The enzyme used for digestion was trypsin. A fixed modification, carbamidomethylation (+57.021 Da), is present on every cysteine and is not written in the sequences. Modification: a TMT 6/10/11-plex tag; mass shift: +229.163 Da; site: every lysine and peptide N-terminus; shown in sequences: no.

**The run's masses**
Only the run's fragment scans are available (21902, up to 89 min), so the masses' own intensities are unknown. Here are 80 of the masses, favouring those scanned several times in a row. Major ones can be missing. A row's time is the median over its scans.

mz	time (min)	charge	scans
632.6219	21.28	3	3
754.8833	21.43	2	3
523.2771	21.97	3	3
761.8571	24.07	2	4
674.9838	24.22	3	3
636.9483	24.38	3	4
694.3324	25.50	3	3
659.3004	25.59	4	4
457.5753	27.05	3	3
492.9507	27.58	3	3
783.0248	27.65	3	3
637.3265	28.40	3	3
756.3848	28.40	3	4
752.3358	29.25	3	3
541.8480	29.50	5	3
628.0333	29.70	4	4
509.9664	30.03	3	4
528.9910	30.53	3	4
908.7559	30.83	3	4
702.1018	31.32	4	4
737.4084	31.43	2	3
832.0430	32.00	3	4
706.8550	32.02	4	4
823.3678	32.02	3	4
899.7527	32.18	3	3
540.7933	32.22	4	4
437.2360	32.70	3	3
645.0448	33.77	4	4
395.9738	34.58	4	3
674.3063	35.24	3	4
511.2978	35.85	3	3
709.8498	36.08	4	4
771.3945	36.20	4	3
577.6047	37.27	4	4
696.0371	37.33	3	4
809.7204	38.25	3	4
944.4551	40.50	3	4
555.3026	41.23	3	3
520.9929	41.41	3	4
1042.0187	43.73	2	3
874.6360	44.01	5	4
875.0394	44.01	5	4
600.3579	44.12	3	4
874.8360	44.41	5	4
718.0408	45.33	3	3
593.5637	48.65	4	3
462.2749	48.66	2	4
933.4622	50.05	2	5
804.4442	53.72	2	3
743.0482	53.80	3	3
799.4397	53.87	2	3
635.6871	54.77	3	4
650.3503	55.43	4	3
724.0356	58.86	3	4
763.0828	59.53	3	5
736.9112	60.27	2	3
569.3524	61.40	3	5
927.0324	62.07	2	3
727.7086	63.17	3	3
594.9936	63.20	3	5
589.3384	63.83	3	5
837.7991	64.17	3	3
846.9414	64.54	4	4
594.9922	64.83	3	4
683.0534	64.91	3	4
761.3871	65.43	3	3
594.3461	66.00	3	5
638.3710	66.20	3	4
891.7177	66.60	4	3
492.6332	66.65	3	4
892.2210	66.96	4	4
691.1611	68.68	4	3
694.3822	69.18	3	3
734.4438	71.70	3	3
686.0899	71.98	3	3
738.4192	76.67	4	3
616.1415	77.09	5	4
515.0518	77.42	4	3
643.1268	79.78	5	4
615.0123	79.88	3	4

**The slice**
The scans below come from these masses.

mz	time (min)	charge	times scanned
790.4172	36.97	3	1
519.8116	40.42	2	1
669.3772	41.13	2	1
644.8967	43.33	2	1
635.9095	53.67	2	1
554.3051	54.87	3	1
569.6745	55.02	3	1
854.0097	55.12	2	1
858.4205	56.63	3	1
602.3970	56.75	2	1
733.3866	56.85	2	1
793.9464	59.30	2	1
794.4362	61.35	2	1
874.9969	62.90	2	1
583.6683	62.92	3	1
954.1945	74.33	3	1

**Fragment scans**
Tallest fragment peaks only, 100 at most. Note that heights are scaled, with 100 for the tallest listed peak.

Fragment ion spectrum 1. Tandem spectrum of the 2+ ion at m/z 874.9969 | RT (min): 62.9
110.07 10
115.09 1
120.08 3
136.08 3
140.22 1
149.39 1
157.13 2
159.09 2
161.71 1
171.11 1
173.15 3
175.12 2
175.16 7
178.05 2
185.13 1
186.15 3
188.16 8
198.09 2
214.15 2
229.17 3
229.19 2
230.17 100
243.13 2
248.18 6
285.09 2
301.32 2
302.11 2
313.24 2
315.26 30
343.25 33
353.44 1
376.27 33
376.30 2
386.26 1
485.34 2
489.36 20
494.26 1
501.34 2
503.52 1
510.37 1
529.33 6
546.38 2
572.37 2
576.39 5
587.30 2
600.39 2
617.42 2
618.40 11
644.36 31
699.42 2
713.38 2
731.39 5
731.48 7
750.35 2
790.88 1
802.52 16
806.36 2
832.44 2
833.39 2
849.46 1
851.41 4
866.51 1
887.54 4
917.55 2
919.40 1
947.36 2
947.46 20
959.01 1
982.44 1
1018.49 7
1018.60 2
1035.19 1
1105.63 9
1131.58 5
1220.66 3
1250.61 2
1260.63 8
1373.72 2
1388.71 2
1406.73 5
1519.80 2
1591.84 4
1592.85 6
What each peak is: 230.17 (whole tag) | 376.27 (y1) | 343.25 (b1) | 644.36 (b3) | 315.26 (a1) | 947.46 (b6) | 489.36 (y2) | 802.52 (y5) | 618.40 (y3) | 1105.63 (y8) | 1260.63 (b9) | 1018.49 (b7) | 731.48 (y4) | 529.33 (b2) | 1406.73 (y10) | 731.39 (b4) | 1131.58 (b8) | 1220.66 (y9) | 157.13 (internal AL-CO) | 159.09 (imm W) | 832.44 (b5) | 1373.72 (b10) | 302.11 (internal WD) | 917.55 (y6) | 243.13 (internal LE) | 1388.71 (y10-H2O) | 1018.60 (y7) | 600.39 (y3-H2O) | 501.34 (a2) | 713.38 (b4-H2O) | 185.13 (internal AL)
Peptide call: IWDSTDALELK (confident)

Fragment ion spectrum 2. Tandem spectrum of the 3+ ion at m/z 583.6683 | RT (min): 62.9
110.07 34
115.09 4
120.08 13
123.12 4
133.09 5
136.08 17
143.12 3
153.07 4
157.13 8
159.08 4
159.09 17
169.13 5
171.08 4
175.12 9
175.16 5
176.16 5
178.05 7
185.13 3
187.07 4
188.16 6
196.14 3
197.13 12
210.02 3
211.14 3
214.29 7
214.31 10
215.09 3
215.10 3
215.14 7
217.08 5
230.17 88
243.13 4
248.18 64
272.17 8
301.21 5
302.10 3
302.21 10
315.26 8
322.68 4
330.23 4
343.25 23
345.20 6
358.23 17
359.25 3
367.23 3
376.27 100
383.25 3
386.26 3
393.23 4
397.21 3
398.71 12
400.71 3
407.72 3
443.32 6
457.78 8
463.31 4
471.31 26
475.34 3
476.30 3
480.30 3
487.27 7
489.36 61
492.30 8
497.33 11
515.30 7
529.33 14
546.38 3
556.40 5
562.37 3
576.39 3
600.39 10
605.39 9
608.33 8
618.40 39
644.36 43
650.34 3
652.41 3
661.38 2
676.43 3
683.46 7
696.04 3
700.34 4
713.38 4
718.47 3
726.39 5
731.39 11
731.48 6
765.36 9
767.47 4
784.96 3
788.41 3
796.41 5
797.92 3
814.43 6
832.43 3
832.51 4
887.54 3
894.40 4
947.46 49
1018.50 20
The same neutral mass as scan 1, at another charge and at about the same time. Shared peaks include that scan's b4, b5, b6, b7, y1, y2, y3 and y4.
What each peak is: 376.27 (y1) | 230.17 (whole tag) | 489.36 (y2) | 947.46 (b6) | 644.36 (b3) | 618.40 (y3) | 343.25 (b1) | 1018.50 (b7) | 159.09 (imm W) | 529.33 (b2) | 731.39 (b4) | 600.39 (y3-H2O) | 315.26 (a1) | 731.48 (y4) | 814.43 (b5-H2O) | 713.38 (b4-H2O) | 359.25 (y1-NH3) | 832.43 (b5)
Peptide call: IWDSTDALELK (confident)

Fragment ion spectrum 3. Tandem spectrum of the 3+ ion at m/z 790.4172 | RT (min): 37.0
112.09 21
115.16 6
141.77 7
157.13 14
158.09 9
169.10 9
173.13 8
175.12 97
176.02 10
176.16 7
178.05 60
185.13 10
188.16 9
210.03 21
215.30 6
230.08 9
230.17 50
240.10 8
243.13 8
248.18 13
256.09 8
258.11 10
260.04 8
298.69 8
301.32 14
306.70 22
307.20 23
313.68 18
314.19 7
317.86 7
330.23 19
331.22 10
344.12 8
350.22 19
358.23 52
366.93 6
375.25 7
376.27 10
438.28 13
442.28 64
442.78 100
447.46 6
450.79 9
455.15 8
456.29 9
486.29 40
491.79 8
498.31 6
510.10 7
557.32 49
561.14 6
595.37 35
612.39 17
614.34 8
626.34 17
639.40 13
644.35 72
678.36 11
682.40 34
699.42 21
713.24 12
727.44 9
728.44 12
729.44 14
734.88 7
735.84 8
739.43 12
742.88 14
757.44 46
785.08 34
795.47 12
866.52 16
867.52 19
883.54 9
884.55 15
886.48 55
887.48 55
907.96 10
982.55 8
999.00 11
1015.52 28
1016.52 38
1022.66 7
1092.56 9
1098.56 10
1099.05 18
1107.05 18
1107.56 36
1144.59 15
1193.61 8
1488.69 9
What each peak is: 175.12 (y1) | 644.35 (b4) | 442.28 (y8++) | 887.48 (b6 13C) | 886.48 (b6) | 358.23 (b1) | 230.17 (whole tag) | 557.32 (b3) | 757.44 (b5) | 486.29 (b2) | 595.37 (y5-NH3) | 682.40 (y6-NH3) | 1015.52 (b7) | 306.70 (y5++) | 699.42 (y6) | 112.09 (imm R-NH3) | 350.22 (y6++) | 330.23 (a1) | 626.34 (b4-H2O) | 612.39 (y5) | 866.52 (y8-NH3) | 729.44 (a5) | 157.13 (internal AL-CO) | 438.28 (internal PAIR) | 739.43 (b5-H2O) | 795.47 (y7-NH3) | 331.22 (y2) | 258.11 (internal EQ) | 185.13 (internal AL) | 883.54 (y8) | 158.09 (y1-NH3) | 230.08 (internal ND) | 169.10 (internal PA) | 243.13 (internal LE) | 344.12 (internal NND) | 240.10 (internal EQ-H2O) | 314.19 (y2-NH3) | 498.31 (y4-NH3)
Peptide call: QQASLEEQNNDALSPAIRR (confident)

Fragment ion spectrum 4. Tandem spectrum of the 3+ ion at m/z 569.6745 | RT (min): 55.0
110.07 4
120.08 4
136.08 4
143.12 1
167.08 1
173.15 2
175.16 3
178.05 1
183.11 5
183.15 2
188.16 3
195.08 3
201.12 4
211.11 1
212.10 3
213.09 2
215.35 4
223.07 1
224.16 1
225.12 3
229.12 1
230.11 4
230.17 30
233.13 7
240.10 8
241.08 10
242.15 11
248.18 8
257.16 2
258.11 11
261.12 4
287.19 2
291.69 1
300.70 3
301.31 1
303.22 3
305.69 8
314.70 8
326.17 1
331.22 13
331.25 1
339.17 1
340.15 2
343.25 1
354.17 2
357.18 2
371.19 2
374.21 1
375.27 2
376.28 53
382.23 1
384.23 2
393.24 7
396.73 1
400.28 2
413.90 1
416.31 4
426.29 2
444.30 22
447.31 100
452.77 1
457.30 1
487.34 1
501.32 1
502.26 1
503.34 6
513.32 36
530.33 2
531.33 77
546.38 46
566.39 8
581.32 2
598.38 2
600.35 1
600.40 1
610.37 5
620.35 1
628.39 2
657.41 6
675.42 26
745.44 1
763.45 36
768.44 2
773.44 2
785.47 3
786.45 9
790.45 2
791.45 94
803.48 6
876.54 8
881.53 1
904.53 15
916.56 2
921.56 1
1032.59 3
What each peak is: 447.31 (y2) | 791.45 (b5) | 531.33 (b3) | 376.28 (y1) | 546.38 (y3) | 763.45 (a5) | 513.32 (b3-H2O) | 230.17 (whole tag) | 675.42 (y4) | 444.30 (b2) | 904.53 (b6) | 331.22 (b1) | 242.15 (internal LQ) | 258.11 (internal QE) | 786.45 (y5-NH3) | 876.54 (a6) | 240.10 (internal QE-H2O) | 233.13 (internal PY-CO) | 393.24 (y5-H2O++) | 657.41 (y4-H2O) | 503.34 (a3) | 803.48 (y5) | 183.11 (internal LS-H2O) | 610.37 (b4-H2O) | 136.08 (imm Y) | 230.11 (internal QE-CO) | 261.12 (internal PY) | 201.12 (internal LS) | 416.31 (a2) | 303.22 (a1) | 785.47 (y5-H2O) | 1032.59 (b7) | 426.29 (b2-H2O) | 371.19 (internal LQE) | 628.39 (b4) | 773.44 (b5-H2O) | 357.18 (internal QEV) | 916.56 (y6) | 229.12 (internal EV) | 502.26 (internal PYLQ) | 211.11 (internal EV-H2O) | 224.16 (y2++) | 374.21 (internal PYL) | 339.17 (internal QEV-H2O)
Peptide call: TLSPYLQEVAK (confident)

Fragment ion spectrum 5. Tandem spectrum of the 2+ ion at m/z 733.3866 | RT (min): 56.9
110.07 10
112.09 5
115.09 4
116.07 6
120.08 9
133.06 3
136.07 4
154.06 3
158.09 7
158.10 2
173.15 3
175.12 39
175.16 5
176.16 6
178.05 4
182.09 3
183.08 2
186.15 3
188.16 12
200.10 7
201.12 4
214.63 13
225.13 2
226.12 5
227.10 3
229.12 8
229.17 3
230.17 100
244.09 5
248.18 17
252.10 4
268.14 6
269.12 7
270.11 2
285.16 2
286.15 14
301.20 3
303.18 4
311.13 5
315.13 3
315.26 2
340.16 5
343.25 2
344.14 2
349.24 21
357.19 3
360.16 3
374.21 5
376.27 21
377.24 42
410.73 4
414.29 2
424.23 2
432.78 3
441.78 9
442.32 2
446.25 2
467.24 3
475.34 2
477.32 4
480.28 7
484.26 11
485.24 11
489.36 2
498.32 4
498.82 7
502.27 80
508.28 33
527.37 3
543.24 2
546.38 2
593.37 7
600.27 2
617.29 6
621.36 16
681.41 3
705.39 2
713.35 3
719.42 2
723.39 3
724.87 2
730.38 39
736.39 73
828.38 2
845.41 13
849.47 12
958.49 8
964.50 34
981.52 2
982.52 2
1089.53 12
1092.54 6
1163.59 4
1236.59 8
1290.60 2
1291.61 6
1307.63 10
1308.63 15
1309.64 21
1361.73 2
What each peak is: 230.17 (whole tag) | 502.27 (y4) | 736.39 (b4) | 377.24 (b1) | 175.12 (y1) | 730.38 (y6) | 964.50 (b6) | 508.28 (b2) | 349.24 (a1) | 621.36 (b3) | 286.15 (y2-NH3) | 845.41 (y7) | 849.47 (b5) | 1089.53 (y9) | 485.24 (y4-NH3) | 484.26 (y4-H2O) | 120.08 (imm F) | 958.49 (y8) | 229.12 (internal ID) | 158.09 (y1-NH3) | 593.37 (a3) | 480.28 (a2) | 200.10 (internal QA) | 617.29 (y5) | 1092.54 (b7) | 112.09 (imm R-NH3) | 244.09 (internal DQ) | 374.21 (y3) | 303.18 (y2) | 1163.59 (b8) | 201.12 (internal ID-CO) | 360.16 (internal MID) | 357.19 (y3-NH3) | 315.13 (internal DQA) | 713.35 (y6-NH3) | 344.14 (internal DID) | 724.87 (parent-NH3++) | 600.27 (y5-NH3) | 828.38 (y7-NH3)
Peptide call: FMIDIDQAQR (confident)

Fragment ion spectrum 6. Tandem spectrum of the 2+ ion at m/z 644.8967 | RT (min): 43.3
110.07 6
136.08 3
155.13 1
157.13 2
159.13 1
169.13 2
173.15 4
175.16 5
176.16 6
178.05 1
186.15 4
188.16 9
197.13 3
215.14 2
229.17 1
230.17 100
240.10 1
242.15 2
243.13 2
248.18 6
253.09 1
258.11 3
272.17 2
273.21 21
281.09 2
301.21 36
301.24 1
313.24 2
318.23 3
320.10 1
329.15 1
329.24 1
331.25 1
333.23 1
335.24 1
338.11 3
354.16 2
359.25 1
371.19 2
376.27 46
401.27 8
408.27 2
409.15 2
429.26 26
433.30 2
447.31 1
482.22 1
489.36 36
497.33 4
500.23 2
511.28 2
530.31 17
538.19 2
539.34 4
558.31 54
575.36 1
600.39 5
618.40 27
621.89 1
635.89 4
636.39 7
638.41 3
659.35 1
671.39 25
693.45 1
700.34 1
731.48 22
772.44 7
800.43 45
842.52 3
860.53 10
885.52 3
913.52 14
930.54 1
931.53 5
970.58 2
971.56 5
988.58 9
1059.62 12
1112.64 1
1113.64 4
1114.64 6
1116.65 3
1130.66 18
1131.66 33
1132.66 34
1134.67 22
What each peak is: 230.17 (whole tag) | 558.31 (b3) | 376.27 (y1) | 800.43 (b5) | 301.21 (b1) | 489.36 (y2) | 618.40 (y3) | 429.26 (b2) | 671.39 (b4) | 731.48 (y4) | 273.21 (a1) | 530.31 (a3) | 913.52 (b6) | 860.53 (y5) | 988.58 (y6) | 401.27 (a2) | 772.44 (a5) | 636.39 (parent-NH3++) | 971.56 (y6-NH3) | 600.39 (y3-H2O) | 635.89 (parent-H2O++) | 258.11 (internal QE) | 842.52 (y5-H2O) | 885.52 (a6) | 970.58 (y6-H2O) | 371.19 (internal QEI) | 243.13 (internal EI) | 215.14 (internal EI-CO) | 500.23 (internal QEIE) | 359.25 (y1-NH3) | 240.10 (internal QE-H2O)
Peptide call: AQEIELK (confident)

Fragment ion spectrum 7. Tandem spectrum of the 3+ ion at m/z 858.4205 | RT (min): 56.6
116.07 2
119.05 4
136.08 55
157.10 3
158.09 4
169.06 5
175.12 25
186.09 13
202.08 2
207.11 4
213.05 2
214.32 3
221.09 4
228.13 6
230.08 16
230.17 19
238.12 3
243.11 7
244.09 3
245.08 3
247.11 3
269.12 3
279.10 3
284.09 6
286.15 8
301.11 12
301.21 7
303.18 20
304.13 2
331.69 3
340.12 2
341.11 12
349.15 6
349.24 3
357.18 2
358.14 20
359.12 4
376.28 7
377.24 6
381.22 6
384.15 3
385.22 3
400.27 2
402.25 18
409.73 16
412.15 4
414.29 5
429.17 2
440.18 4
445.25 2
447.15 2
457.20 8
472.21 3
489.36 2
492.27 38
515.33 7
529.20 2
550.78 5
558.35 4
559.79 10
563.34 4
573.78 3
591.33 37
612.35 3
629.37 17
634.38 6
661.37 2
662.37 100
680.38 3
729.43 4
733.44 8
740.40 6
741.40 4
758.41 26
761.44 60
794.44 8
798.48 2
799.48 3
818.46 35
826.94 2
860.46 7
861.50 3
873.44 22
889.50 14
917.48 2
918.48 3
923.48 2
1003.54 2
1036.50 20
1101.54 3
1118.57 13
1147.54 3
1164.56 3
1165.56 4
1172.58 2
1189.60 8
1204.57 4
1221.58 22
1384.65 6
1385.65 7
What each peak is: 662.37 (b4) | 761.44 (b5) | 136.08 (imm Y) | 492.27 (b2) | 591.33 (b3) | 818.46 (b6) | 758.41 (y6) | 175.12 (y1) | 1221.58 (y10) | 873.44 (y7) | 1036.50 (y8) | 358.14 (internal GAND) | 303.18 (y2) | 230.17 (whole tag) | 402.25 (y3) | 629.37 (y5) | 230.08 (internal ND) | 889.50 (b7) | 186.09 (internal AN) | 1118.57 (b9) | 301.11 (internal AND) | 341.11 (internal DEN-H2O) | 286.15 (y2-NH3) | 733.44 (a5) | 1189.60 (b10) | 243.11 (internal GAN) | 1385.65 (y11 13C) | 515.33 (y4) | 1384.65 (y11) | 349.15 (internal YGQ) | 228.13 (internal NL) | 634.38 (a4) | 377.24 (b1) | 740.40 (y6-H2O) | 563.34 (a3) | 158.09 (y1-NH3) | 359.12 (internal DEN) | 221.09 (internal YG) | 1204.57 (y10-NH3) | 1165.56 (y9 13C) | 245.08 (internal DE) | 244.09 (internal EN) | 1164.56 (y9) | 573.78 (y9-H2O++) | 1147.54 (y9-NH3) | 612.35 (y5-NH3) | 385.22 (y3-NH3) | 472.21 (internal DENL) | 349.24 (a1) | 861.50 (a7) | 279.10 (internal YD) | 157.10 (internal VG) | 1101.54 (b9-NH3) | 1003.54 (b8) | 202.08 (internal ND-CO) | 357.18 (internal ENL) | 1172.58 (b10-NH3)
Peptide call: FDVAVGANDAYGQYDENLVQR (confident)

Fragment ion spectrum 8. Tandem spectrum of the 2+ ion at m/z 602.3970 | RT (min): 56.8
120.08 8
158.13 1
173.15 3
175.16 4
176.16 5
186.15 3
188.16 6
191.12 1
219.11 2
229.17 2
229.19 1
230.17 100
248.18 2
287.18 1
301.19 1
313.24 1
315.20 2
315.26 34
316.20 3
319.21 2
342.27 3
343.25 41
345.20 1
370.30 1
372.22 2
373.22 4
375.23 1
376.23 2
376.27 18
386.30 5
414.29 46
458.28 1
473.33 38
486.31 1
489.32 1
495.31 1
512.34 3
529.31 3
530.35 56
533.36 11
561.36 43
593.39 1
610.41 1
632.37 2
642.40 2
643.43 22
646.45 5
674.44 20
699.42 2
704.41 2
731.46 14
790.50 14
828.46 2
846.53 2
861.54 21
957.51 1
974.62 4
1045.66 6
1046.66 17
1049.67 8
What each peak is: 230.17 (whole tag) | 530.35 (y3) | 414.29 (b2) | 561.36 (b3) | 343.25 (b1) | 473.33 (y2) | 315.26 (a1) | 643.43 (y4) | 861.54 (y6) | 674.44 (b4) | 376.27 (y1) | 790.50 (y5) | 731.46 (b5) | 533.36 (a3) | 120.08 (imm F) | 646.45 (a4) | 386.30 (a2) | 512.34 (y3-H2O) | 219.11 (internal AF) | 191.12 (internal AF-CO) | 593.39 (parent-H2O++)
Peptide call: IAFLGPK (confident)

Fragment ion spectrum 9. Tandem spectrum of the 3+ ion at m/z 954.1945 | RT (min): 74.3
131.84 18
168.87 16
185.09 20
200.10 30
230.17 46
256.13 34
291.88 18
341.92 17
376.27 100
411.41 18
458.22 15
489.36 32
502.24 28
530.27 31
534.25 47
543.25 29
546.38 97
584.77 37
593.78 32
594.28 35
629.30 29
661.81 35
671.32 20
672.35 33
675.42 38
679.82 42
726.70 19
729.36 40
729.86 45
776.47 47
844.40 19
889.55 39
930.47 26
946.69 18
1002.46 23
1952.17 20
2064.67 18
What each peak is: 376.27 (y1) | 546.38 (y3) | 776.47 (y5) | 230.17 (whole tag) | 729.36 (b6) | 889.55 (y6) | 675.42 (y4) | 672.35 (b5) | 489.36 (y2) | 530.27 (b3) | 200.10 (internal AQ) | 1002.46 (b9) | 844.40 (b7)
Peptide call: ANDAAGDGTTTATVLAQAIITEGLK (fairly confident)

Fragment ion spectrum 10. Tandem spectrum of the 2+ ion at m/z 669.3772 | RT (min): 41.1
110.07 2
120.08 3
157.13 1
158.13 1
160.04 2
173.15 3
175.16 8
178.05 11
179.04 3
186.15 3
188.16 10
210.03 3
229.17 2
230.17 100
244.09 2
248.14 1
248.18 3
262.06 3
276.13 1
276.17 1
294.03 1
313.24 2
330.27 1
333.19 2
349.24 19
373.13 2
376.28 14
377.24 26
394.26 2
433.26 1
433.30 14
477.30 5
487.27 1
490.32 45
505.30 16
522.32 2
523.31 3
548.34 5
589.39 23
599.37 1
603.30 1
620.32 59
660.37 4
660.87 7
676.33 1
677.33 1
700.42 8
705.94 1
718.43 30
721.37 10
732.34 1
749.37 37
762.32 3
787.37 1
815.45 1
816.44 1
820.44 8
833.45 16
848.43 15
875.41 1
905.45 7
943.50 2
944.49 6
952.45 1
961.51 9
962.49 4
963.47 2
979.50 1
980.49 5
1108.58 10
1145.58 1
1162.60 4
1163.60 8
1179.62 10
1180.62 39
What each peak is: 230.17 (whole tag) | 620.32 (b3) | 490.32 (y3) | 749.37 (b4) | 718.43 (y5) | 377.24 (b1) | 589.39 (y4) | 349.24 (a1) | 505.30 (b2) | 833.45 (y6) | 848.43 (b5) | 433.30 (y2) | 376.28 (y1) | 721.37 (a4) | 961.51 (y7) | 820.44 (a5) | 700.42 (y5-H2O) | 905.45 (b6) | 660.87 (parent-NH3++) | 944.49 (y7-NH3) | 477.30 (a2) | 660.37 (parent-H2O++) | 120.08 (imm F) | 244.09 (internal QD) | 943.50 (y7-H2O) | 373.13 (internal QDE) | 603.30 (b3-NH3) | 815.45 (y6-H2O) | 732.34 (b4-NH3)
Peptide call: FQDEVGGK (confident)

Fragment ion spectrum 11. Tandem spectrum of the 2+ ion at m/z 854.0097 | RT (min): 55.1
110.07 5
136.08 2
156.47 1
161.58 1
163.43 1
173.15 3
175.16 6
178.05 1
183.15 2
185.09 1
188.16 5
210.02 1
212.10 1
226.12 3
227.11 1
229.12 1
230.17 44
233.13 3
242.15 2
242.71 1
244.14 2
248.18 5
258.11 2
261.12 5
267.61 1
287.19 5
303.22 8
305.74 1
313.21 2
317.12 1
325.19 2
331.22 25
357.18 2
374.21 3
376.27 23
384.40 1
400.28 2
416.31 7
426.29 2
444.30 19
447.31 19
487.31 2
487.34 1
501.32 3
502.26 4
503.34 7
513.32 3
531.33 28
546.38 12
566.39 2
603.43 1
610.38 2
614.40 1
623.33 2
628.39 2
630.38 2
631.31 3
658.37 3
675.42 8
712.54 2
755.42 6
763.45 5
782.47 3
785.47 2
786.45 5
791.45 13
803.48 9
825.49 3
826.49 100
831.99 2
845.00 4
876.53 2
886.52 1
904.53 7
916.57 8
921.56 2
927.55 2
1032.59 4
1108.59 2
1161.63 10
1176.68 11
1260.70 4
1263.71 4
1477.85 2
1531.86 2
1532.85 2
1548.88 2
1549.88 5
Same neutral mass as scan 4, in a different charge state and at about the same time. The peaks in common include that scan's b6, b7, y1, y2, y3, y4, y5 and y6.
What each peak is: 230.17 (whole tag) | 531.33 (b3) | 331.22 (b1) | 376.27 (y1) | 447.31 (y2) | 444.30 (b2) | 791.45 (b5) | 546.38 (y3) | 1176.68 (y8) | 1161.63 (b8) | 803.48 (y5) | 675.42 (y4) | 303.22 (a1) | 916.57 (y6) | 503.34 (a3) | 904.53 (b6) | 416.31 (a2) | 763.45 (a5) | 786.45 (y5-NH3) | 261.12 (internal PY) | 1263.71 (y9) | 502.26 (internal PYLQ) | 1260.70 (b9) | 1032.59 (b7) | 845.00 (parent-H2O++) | 233.13 (internal PY-CO) | 374.21 (internal PYL) | 631.31 (internal PYLQE) | 513.32 (b3-H2O) | 628.39 (b4) | 136.08 (imm Y) | 242.15 (internal LQ) | 785.47 (y5-H2O) | 876.53 (a6) | 258.11 (internal QE) | 426.29 (b2-H2O) | 610.38 (b4-H2O) | 357.18 (internal QEV) | 886.52 (b6-H2O) | 185.09 (internal SP) | 229.12 (internal EV)
Peptide call: TLSPYLQEVAK (confident)

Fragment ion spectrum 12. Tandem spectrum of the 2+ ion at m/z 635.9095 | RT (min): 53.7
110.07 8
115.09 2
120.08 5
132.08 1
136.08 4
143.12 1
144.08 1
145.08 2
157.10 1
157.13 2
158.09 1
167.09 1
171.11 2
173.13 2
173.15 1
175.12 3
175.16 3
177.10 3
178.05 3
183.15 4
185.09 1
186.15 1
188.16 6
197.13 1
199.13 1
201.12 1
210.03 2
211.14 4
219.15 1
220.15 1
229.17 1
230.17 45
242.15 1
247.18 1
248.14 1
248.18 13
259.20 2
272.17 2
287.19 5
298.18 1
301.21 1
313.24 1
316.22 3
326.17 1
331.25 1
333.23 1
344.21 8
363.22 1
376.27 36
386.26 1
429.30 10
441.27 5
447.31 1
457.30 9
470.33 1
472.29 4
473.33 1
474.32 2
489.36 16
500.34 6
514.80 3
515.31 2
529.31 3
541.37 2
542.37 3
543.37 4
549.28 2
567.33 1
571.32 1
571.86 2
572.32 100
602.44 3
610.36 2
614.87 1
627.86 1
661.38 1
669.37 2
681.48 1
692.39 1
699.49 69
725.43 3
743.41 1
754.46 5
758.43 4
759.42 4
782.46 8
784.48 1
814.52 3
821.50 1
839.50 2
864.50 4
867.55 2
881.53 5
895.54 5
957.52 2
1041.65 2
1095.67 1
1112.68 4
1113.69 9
What each peak is: 572.32 (b4) | 699.49 (y4) | 230.17 (whole tag) | 376.27 (y1) | 489.36 (y2) | 429.30 (a3) | 457.30 (b3) | 782.46 (b6) | 344.21 (b2) | 287.19 (b1) | 895.54 (b7) | 754.46 (a6) | 211.14 (internal PL) | 183.15 (internal PL-CO) | 602.44 (y3) | 814.52 (y5) | 316.22 (a2) | 669.37 (b5) | 867.55 (a7) | 259.20 (a1) | 171.11 (internal GL) | 326.17 (internal LDP) | 681.48 (y4-H2O) | 143.12 (internal GL-CO)
Peptide call: GGLDPLLK (confident)

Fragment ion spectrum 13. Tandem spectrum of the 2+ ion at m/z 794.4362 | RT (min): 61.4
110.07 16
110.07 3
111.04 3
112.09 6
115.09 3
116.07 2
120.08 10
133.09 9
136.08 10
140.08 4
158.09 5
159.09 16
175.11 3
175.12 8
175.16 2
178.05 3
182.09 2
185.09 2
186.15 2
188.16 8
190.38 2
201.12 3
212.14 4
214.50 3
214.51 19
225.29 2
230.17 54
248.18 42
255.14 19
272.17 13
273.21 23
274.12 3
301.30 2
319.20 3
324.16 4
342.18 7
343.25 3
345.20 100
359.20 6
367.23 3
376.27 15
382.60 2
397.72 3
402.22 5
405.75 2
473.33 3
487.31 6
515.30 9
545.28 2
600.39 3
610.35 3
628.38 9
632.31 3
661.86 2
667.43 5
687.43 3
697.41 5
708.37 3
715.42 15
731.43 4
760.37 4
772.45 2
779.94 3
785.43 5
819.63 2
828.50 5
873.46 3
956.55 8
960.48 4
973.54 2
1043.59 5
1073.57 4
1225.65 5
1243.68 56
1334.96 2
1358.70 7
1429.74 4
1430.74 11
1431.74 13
What each peak is: 345.20 (b1) | 1243.68 (y11) | 230.17 (whole tag) | 255.14 (y2-NH3) | 159.09 (imm W) | 715.42 (b5) | 272.17 (y2) | 628.38 (b4) | 515.30 (b3) | 956.55 (b7) | 175.12 (y1) | 342.18 (y3-NH3) | 112.09 (imm R-NH3) | 487.31 (a3) | 359.20 (y3) | 402.22 (b2) | 158.09 (y1-NH3) | 785.43 (parent-H2O++) | 697.41 (b5-H2O) | 1225.65 (y11-H2O) | 828.50 (b6) | 1043.59 (b8) | 760.37 (y6) | 960.48 (y8) | 1073.57 (y9) | 632.31 (y5) | 873.46 (y7) | 687.43 (a5) | 274.12 (internal SW) | 201.12 (internal LS) | 600.39 (a4) | 545.28 (y4) | 185.09 (internal SP)
Peptide call: N(deam)GLLSIQSWSPR (confident)

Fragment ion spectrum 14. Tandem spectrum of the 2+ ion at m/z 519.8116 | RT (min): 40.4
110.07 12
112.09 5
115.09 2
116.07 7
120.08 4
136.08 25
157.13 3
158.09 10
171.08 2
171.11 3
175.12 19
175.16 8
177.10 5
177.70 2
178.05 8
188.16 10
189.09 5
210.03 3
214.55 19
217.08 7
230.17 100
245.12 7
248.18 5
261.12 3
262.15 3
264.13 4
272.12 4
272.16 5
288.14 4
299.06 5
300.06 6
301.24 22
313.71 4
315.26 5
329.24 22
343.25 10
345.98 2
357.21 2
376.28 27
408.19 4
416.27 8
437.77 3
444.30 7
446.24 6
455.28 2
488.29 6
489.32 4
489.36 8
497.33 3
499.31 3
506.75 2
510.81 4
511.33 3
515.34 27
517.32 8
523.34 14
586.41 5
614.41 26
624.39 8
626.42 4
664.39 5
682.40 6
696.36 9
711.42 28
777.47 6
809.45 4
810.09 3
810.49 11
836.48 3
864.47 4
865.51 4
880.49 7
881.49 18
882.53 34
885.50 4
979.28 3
What each peak is: 230.17 (whole tag) | 515.34 (b3) | 614.41 (b4) | 136.08 (imm Y) | 175.12 (y1) | 158.09 (y1-NH3) | 343.25 (b1) | 696.36 (y6) | 444.30 (b2) | 245.12 (y2-NH3) | 777.47 (b5) | 112.09 (imm R-NH3) | 315.26 (a1) | 272.16 (internal TAV) | 586.41 (a4) | 510.81 (parent-H2O++) | 408.19 (y3-NH3) | 262.15 (y2) | 497.33 (b3-H2O)
Peptide call: LTAVYSR (confident)

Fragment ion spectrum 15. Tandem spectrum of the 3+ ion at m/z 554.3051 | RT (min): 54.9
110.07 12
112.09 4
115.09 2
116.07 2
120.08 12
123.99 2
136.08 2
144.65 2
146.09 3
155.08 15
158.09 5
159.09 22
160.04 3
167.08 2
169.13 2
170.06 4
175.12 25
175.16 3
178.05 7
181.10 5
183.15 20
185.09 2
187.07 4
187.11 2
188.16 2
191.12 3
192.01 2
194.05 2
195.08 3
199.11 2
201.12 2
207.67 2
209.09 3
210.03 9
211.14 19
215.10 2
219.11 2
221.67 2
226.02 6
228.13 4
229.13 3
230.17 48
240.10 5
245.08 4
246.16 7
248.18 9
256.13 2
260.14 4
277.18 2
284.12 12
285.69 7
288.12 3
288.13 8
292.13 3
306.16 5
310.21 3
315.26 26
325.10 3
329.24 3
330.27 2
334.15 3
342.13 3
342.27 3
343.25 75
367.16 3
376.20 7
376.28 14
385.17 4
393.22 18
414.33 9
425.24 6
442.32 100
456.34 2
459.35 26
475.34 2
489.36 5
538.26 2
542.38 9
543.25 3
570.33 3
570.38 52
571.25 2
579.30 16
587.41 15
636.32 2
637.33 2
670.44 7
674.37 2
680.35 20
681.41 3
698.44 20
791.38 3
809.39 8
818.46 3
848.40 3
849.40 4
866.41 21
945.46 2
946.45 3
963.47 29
What each peak is: 442.32 (b2) | 343.25 (b1) | 570.38 (b3) | 230.17 (whole tag) | 963.47 (y8) | 315.26 (a1) | 175.12 (y1) | 159.09 (imm W) | 866.41 (y7) | 680.35 (y5) | 698.44 (b4) | 393.22 (y3) | 579.30 (y4) | 155.08 (internal PG) | 284.12 (internal PGE) | 120.08 (imm F) | 414.33 (a2) | 542.38 (a3) | 809.39 (y6) | 288.13 (internal TW) | 670.44 (a4) | 376.20 (y3-NH3) | 246.16 (y2) | 158.09 (y1-NH3) | 306.16 (internal WF-CO) | 260.14 (internal TW-CO) | 385.17 (internal PGET) | 112.09 (imm R-NH3) | 228.13 (internal VQ) | 187.07 (internal GE) | 288.12 (internal GET) | 191.12 (internal FA-CO) | 848.40 (y7-H2O) | 229.13 (y2-NH3) | 681.41 (b4-NH3) | 791.38 (y6-H2O) | 334.15 (internal WF) | 219.11 (internal FA) | 945.46 (y8-H2O) | 571.25 (internal PGETW)
Peptide call: IVQQPGETWFAR (confident)

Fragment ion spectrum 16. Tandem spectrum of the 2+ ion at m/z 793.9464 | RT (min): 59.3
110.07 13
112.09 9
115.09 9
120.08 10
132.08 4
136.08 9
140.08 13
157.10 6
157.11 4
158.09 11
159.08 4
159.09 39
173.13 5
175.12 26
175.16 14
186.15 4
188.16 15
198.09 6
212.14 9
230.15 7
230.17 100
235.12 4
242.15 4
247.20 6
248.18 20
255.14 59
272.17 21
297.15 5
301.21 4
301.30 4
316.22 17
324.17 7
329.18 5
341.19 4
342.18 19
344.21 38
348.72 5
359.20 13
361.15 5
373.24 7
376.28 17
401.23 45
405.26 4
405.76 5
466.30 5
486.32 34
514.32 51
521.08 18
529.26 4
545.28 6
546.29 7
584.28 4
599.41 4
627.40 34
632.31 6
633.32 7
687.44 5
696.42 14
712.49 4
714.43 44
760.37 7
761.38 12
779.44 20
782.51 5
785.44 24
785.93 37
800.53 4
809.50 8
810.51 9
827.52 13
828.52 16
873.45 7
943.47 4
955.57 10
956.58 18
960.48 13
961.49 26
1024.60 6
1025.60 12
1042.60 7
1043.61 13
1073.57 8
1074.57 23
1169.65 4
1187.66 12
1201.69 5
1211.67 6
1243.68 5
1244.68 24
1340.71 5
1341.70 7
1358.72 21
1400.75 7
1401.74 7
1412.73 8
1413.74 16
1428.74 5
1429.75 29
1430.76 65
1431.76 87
Compared with scan 13, this peptide measures about 0.98 Da lighter. The peaks in common include scan 13's y3, y4, y5, y6, y7, y8, y9 and y11. Moved by the same mass: scan 13's b1 to 344.21, b2 to 401.23, b3 to 514.32, b4 to 627.40, b5 to 714.43.
What each peak is: 230.17 (whole tag) | 255.14 (y2-NH3) | 514.32 (b3) | 401.23 (b2) | 714.43 (b5) | 159.09 (imm W) | 344.21 (b1) | 627.40 (b4) | 486.32 (a3) | 175.12 (y1) | 272.17 (y2) | 342.18 (y3-NH3) | 316.22 (a1) | 696.42 (b5-H2O) | 960.48 (y8) | 827.52 (b6) | 359.20 (y3) | 158.09 (y1-NH3) | 955.57 (b7) | 112.09 (imm R-NH3) | 809.50 (b6-H2O) | 1073.57 (y9) | 1042.60 (b8) | 373.24 (a2) | 873.45 (y7) | 760.37 (y6) | 1024.60 (b8-H2O) | 632.31 (y5) | 545.28 (y4) | 1211.67 (b9-NH3) | 1243.68 (y11) | 329.18 (internal SIQ) | 361.15 (internal SWS) | 599.41 (a4) | 242.15 (internal IQ) | 157.11 (y1-H2O) | 341.19 (y3-H2O)
Peptide call: NGLLSIQSWSPR (confident)

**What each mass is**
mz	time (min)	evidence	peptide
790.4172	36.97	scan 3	QQASLEEQNNDALSPAIRR
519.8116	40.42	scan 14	LTAVYSR
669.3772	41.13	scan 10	FQDEVGGK
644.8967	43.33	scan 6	AQEIELK
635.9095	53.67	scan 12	GGLDPLLK
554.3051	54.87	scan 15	IVQQPGETWFAR
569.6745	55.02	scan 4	TLSPYLQEVAK
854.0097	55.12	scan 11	TLSPYLQEVAK
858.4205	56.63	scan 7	FDVAVGANDAYGQYDENLVQR
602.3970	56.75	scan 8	IAFLGPK
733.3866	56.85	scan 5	FMIDIDQAQR
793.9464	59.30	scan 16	NGLLSIQSWSPR
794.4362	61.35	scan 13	N(deam)GLLSIQSWSPR
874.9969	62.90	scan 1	IWDSTDALELK
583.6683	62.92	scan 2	IWDSTDALELK
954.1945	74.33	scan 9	ANDAAGDGTTTATVLAQAIITEGLK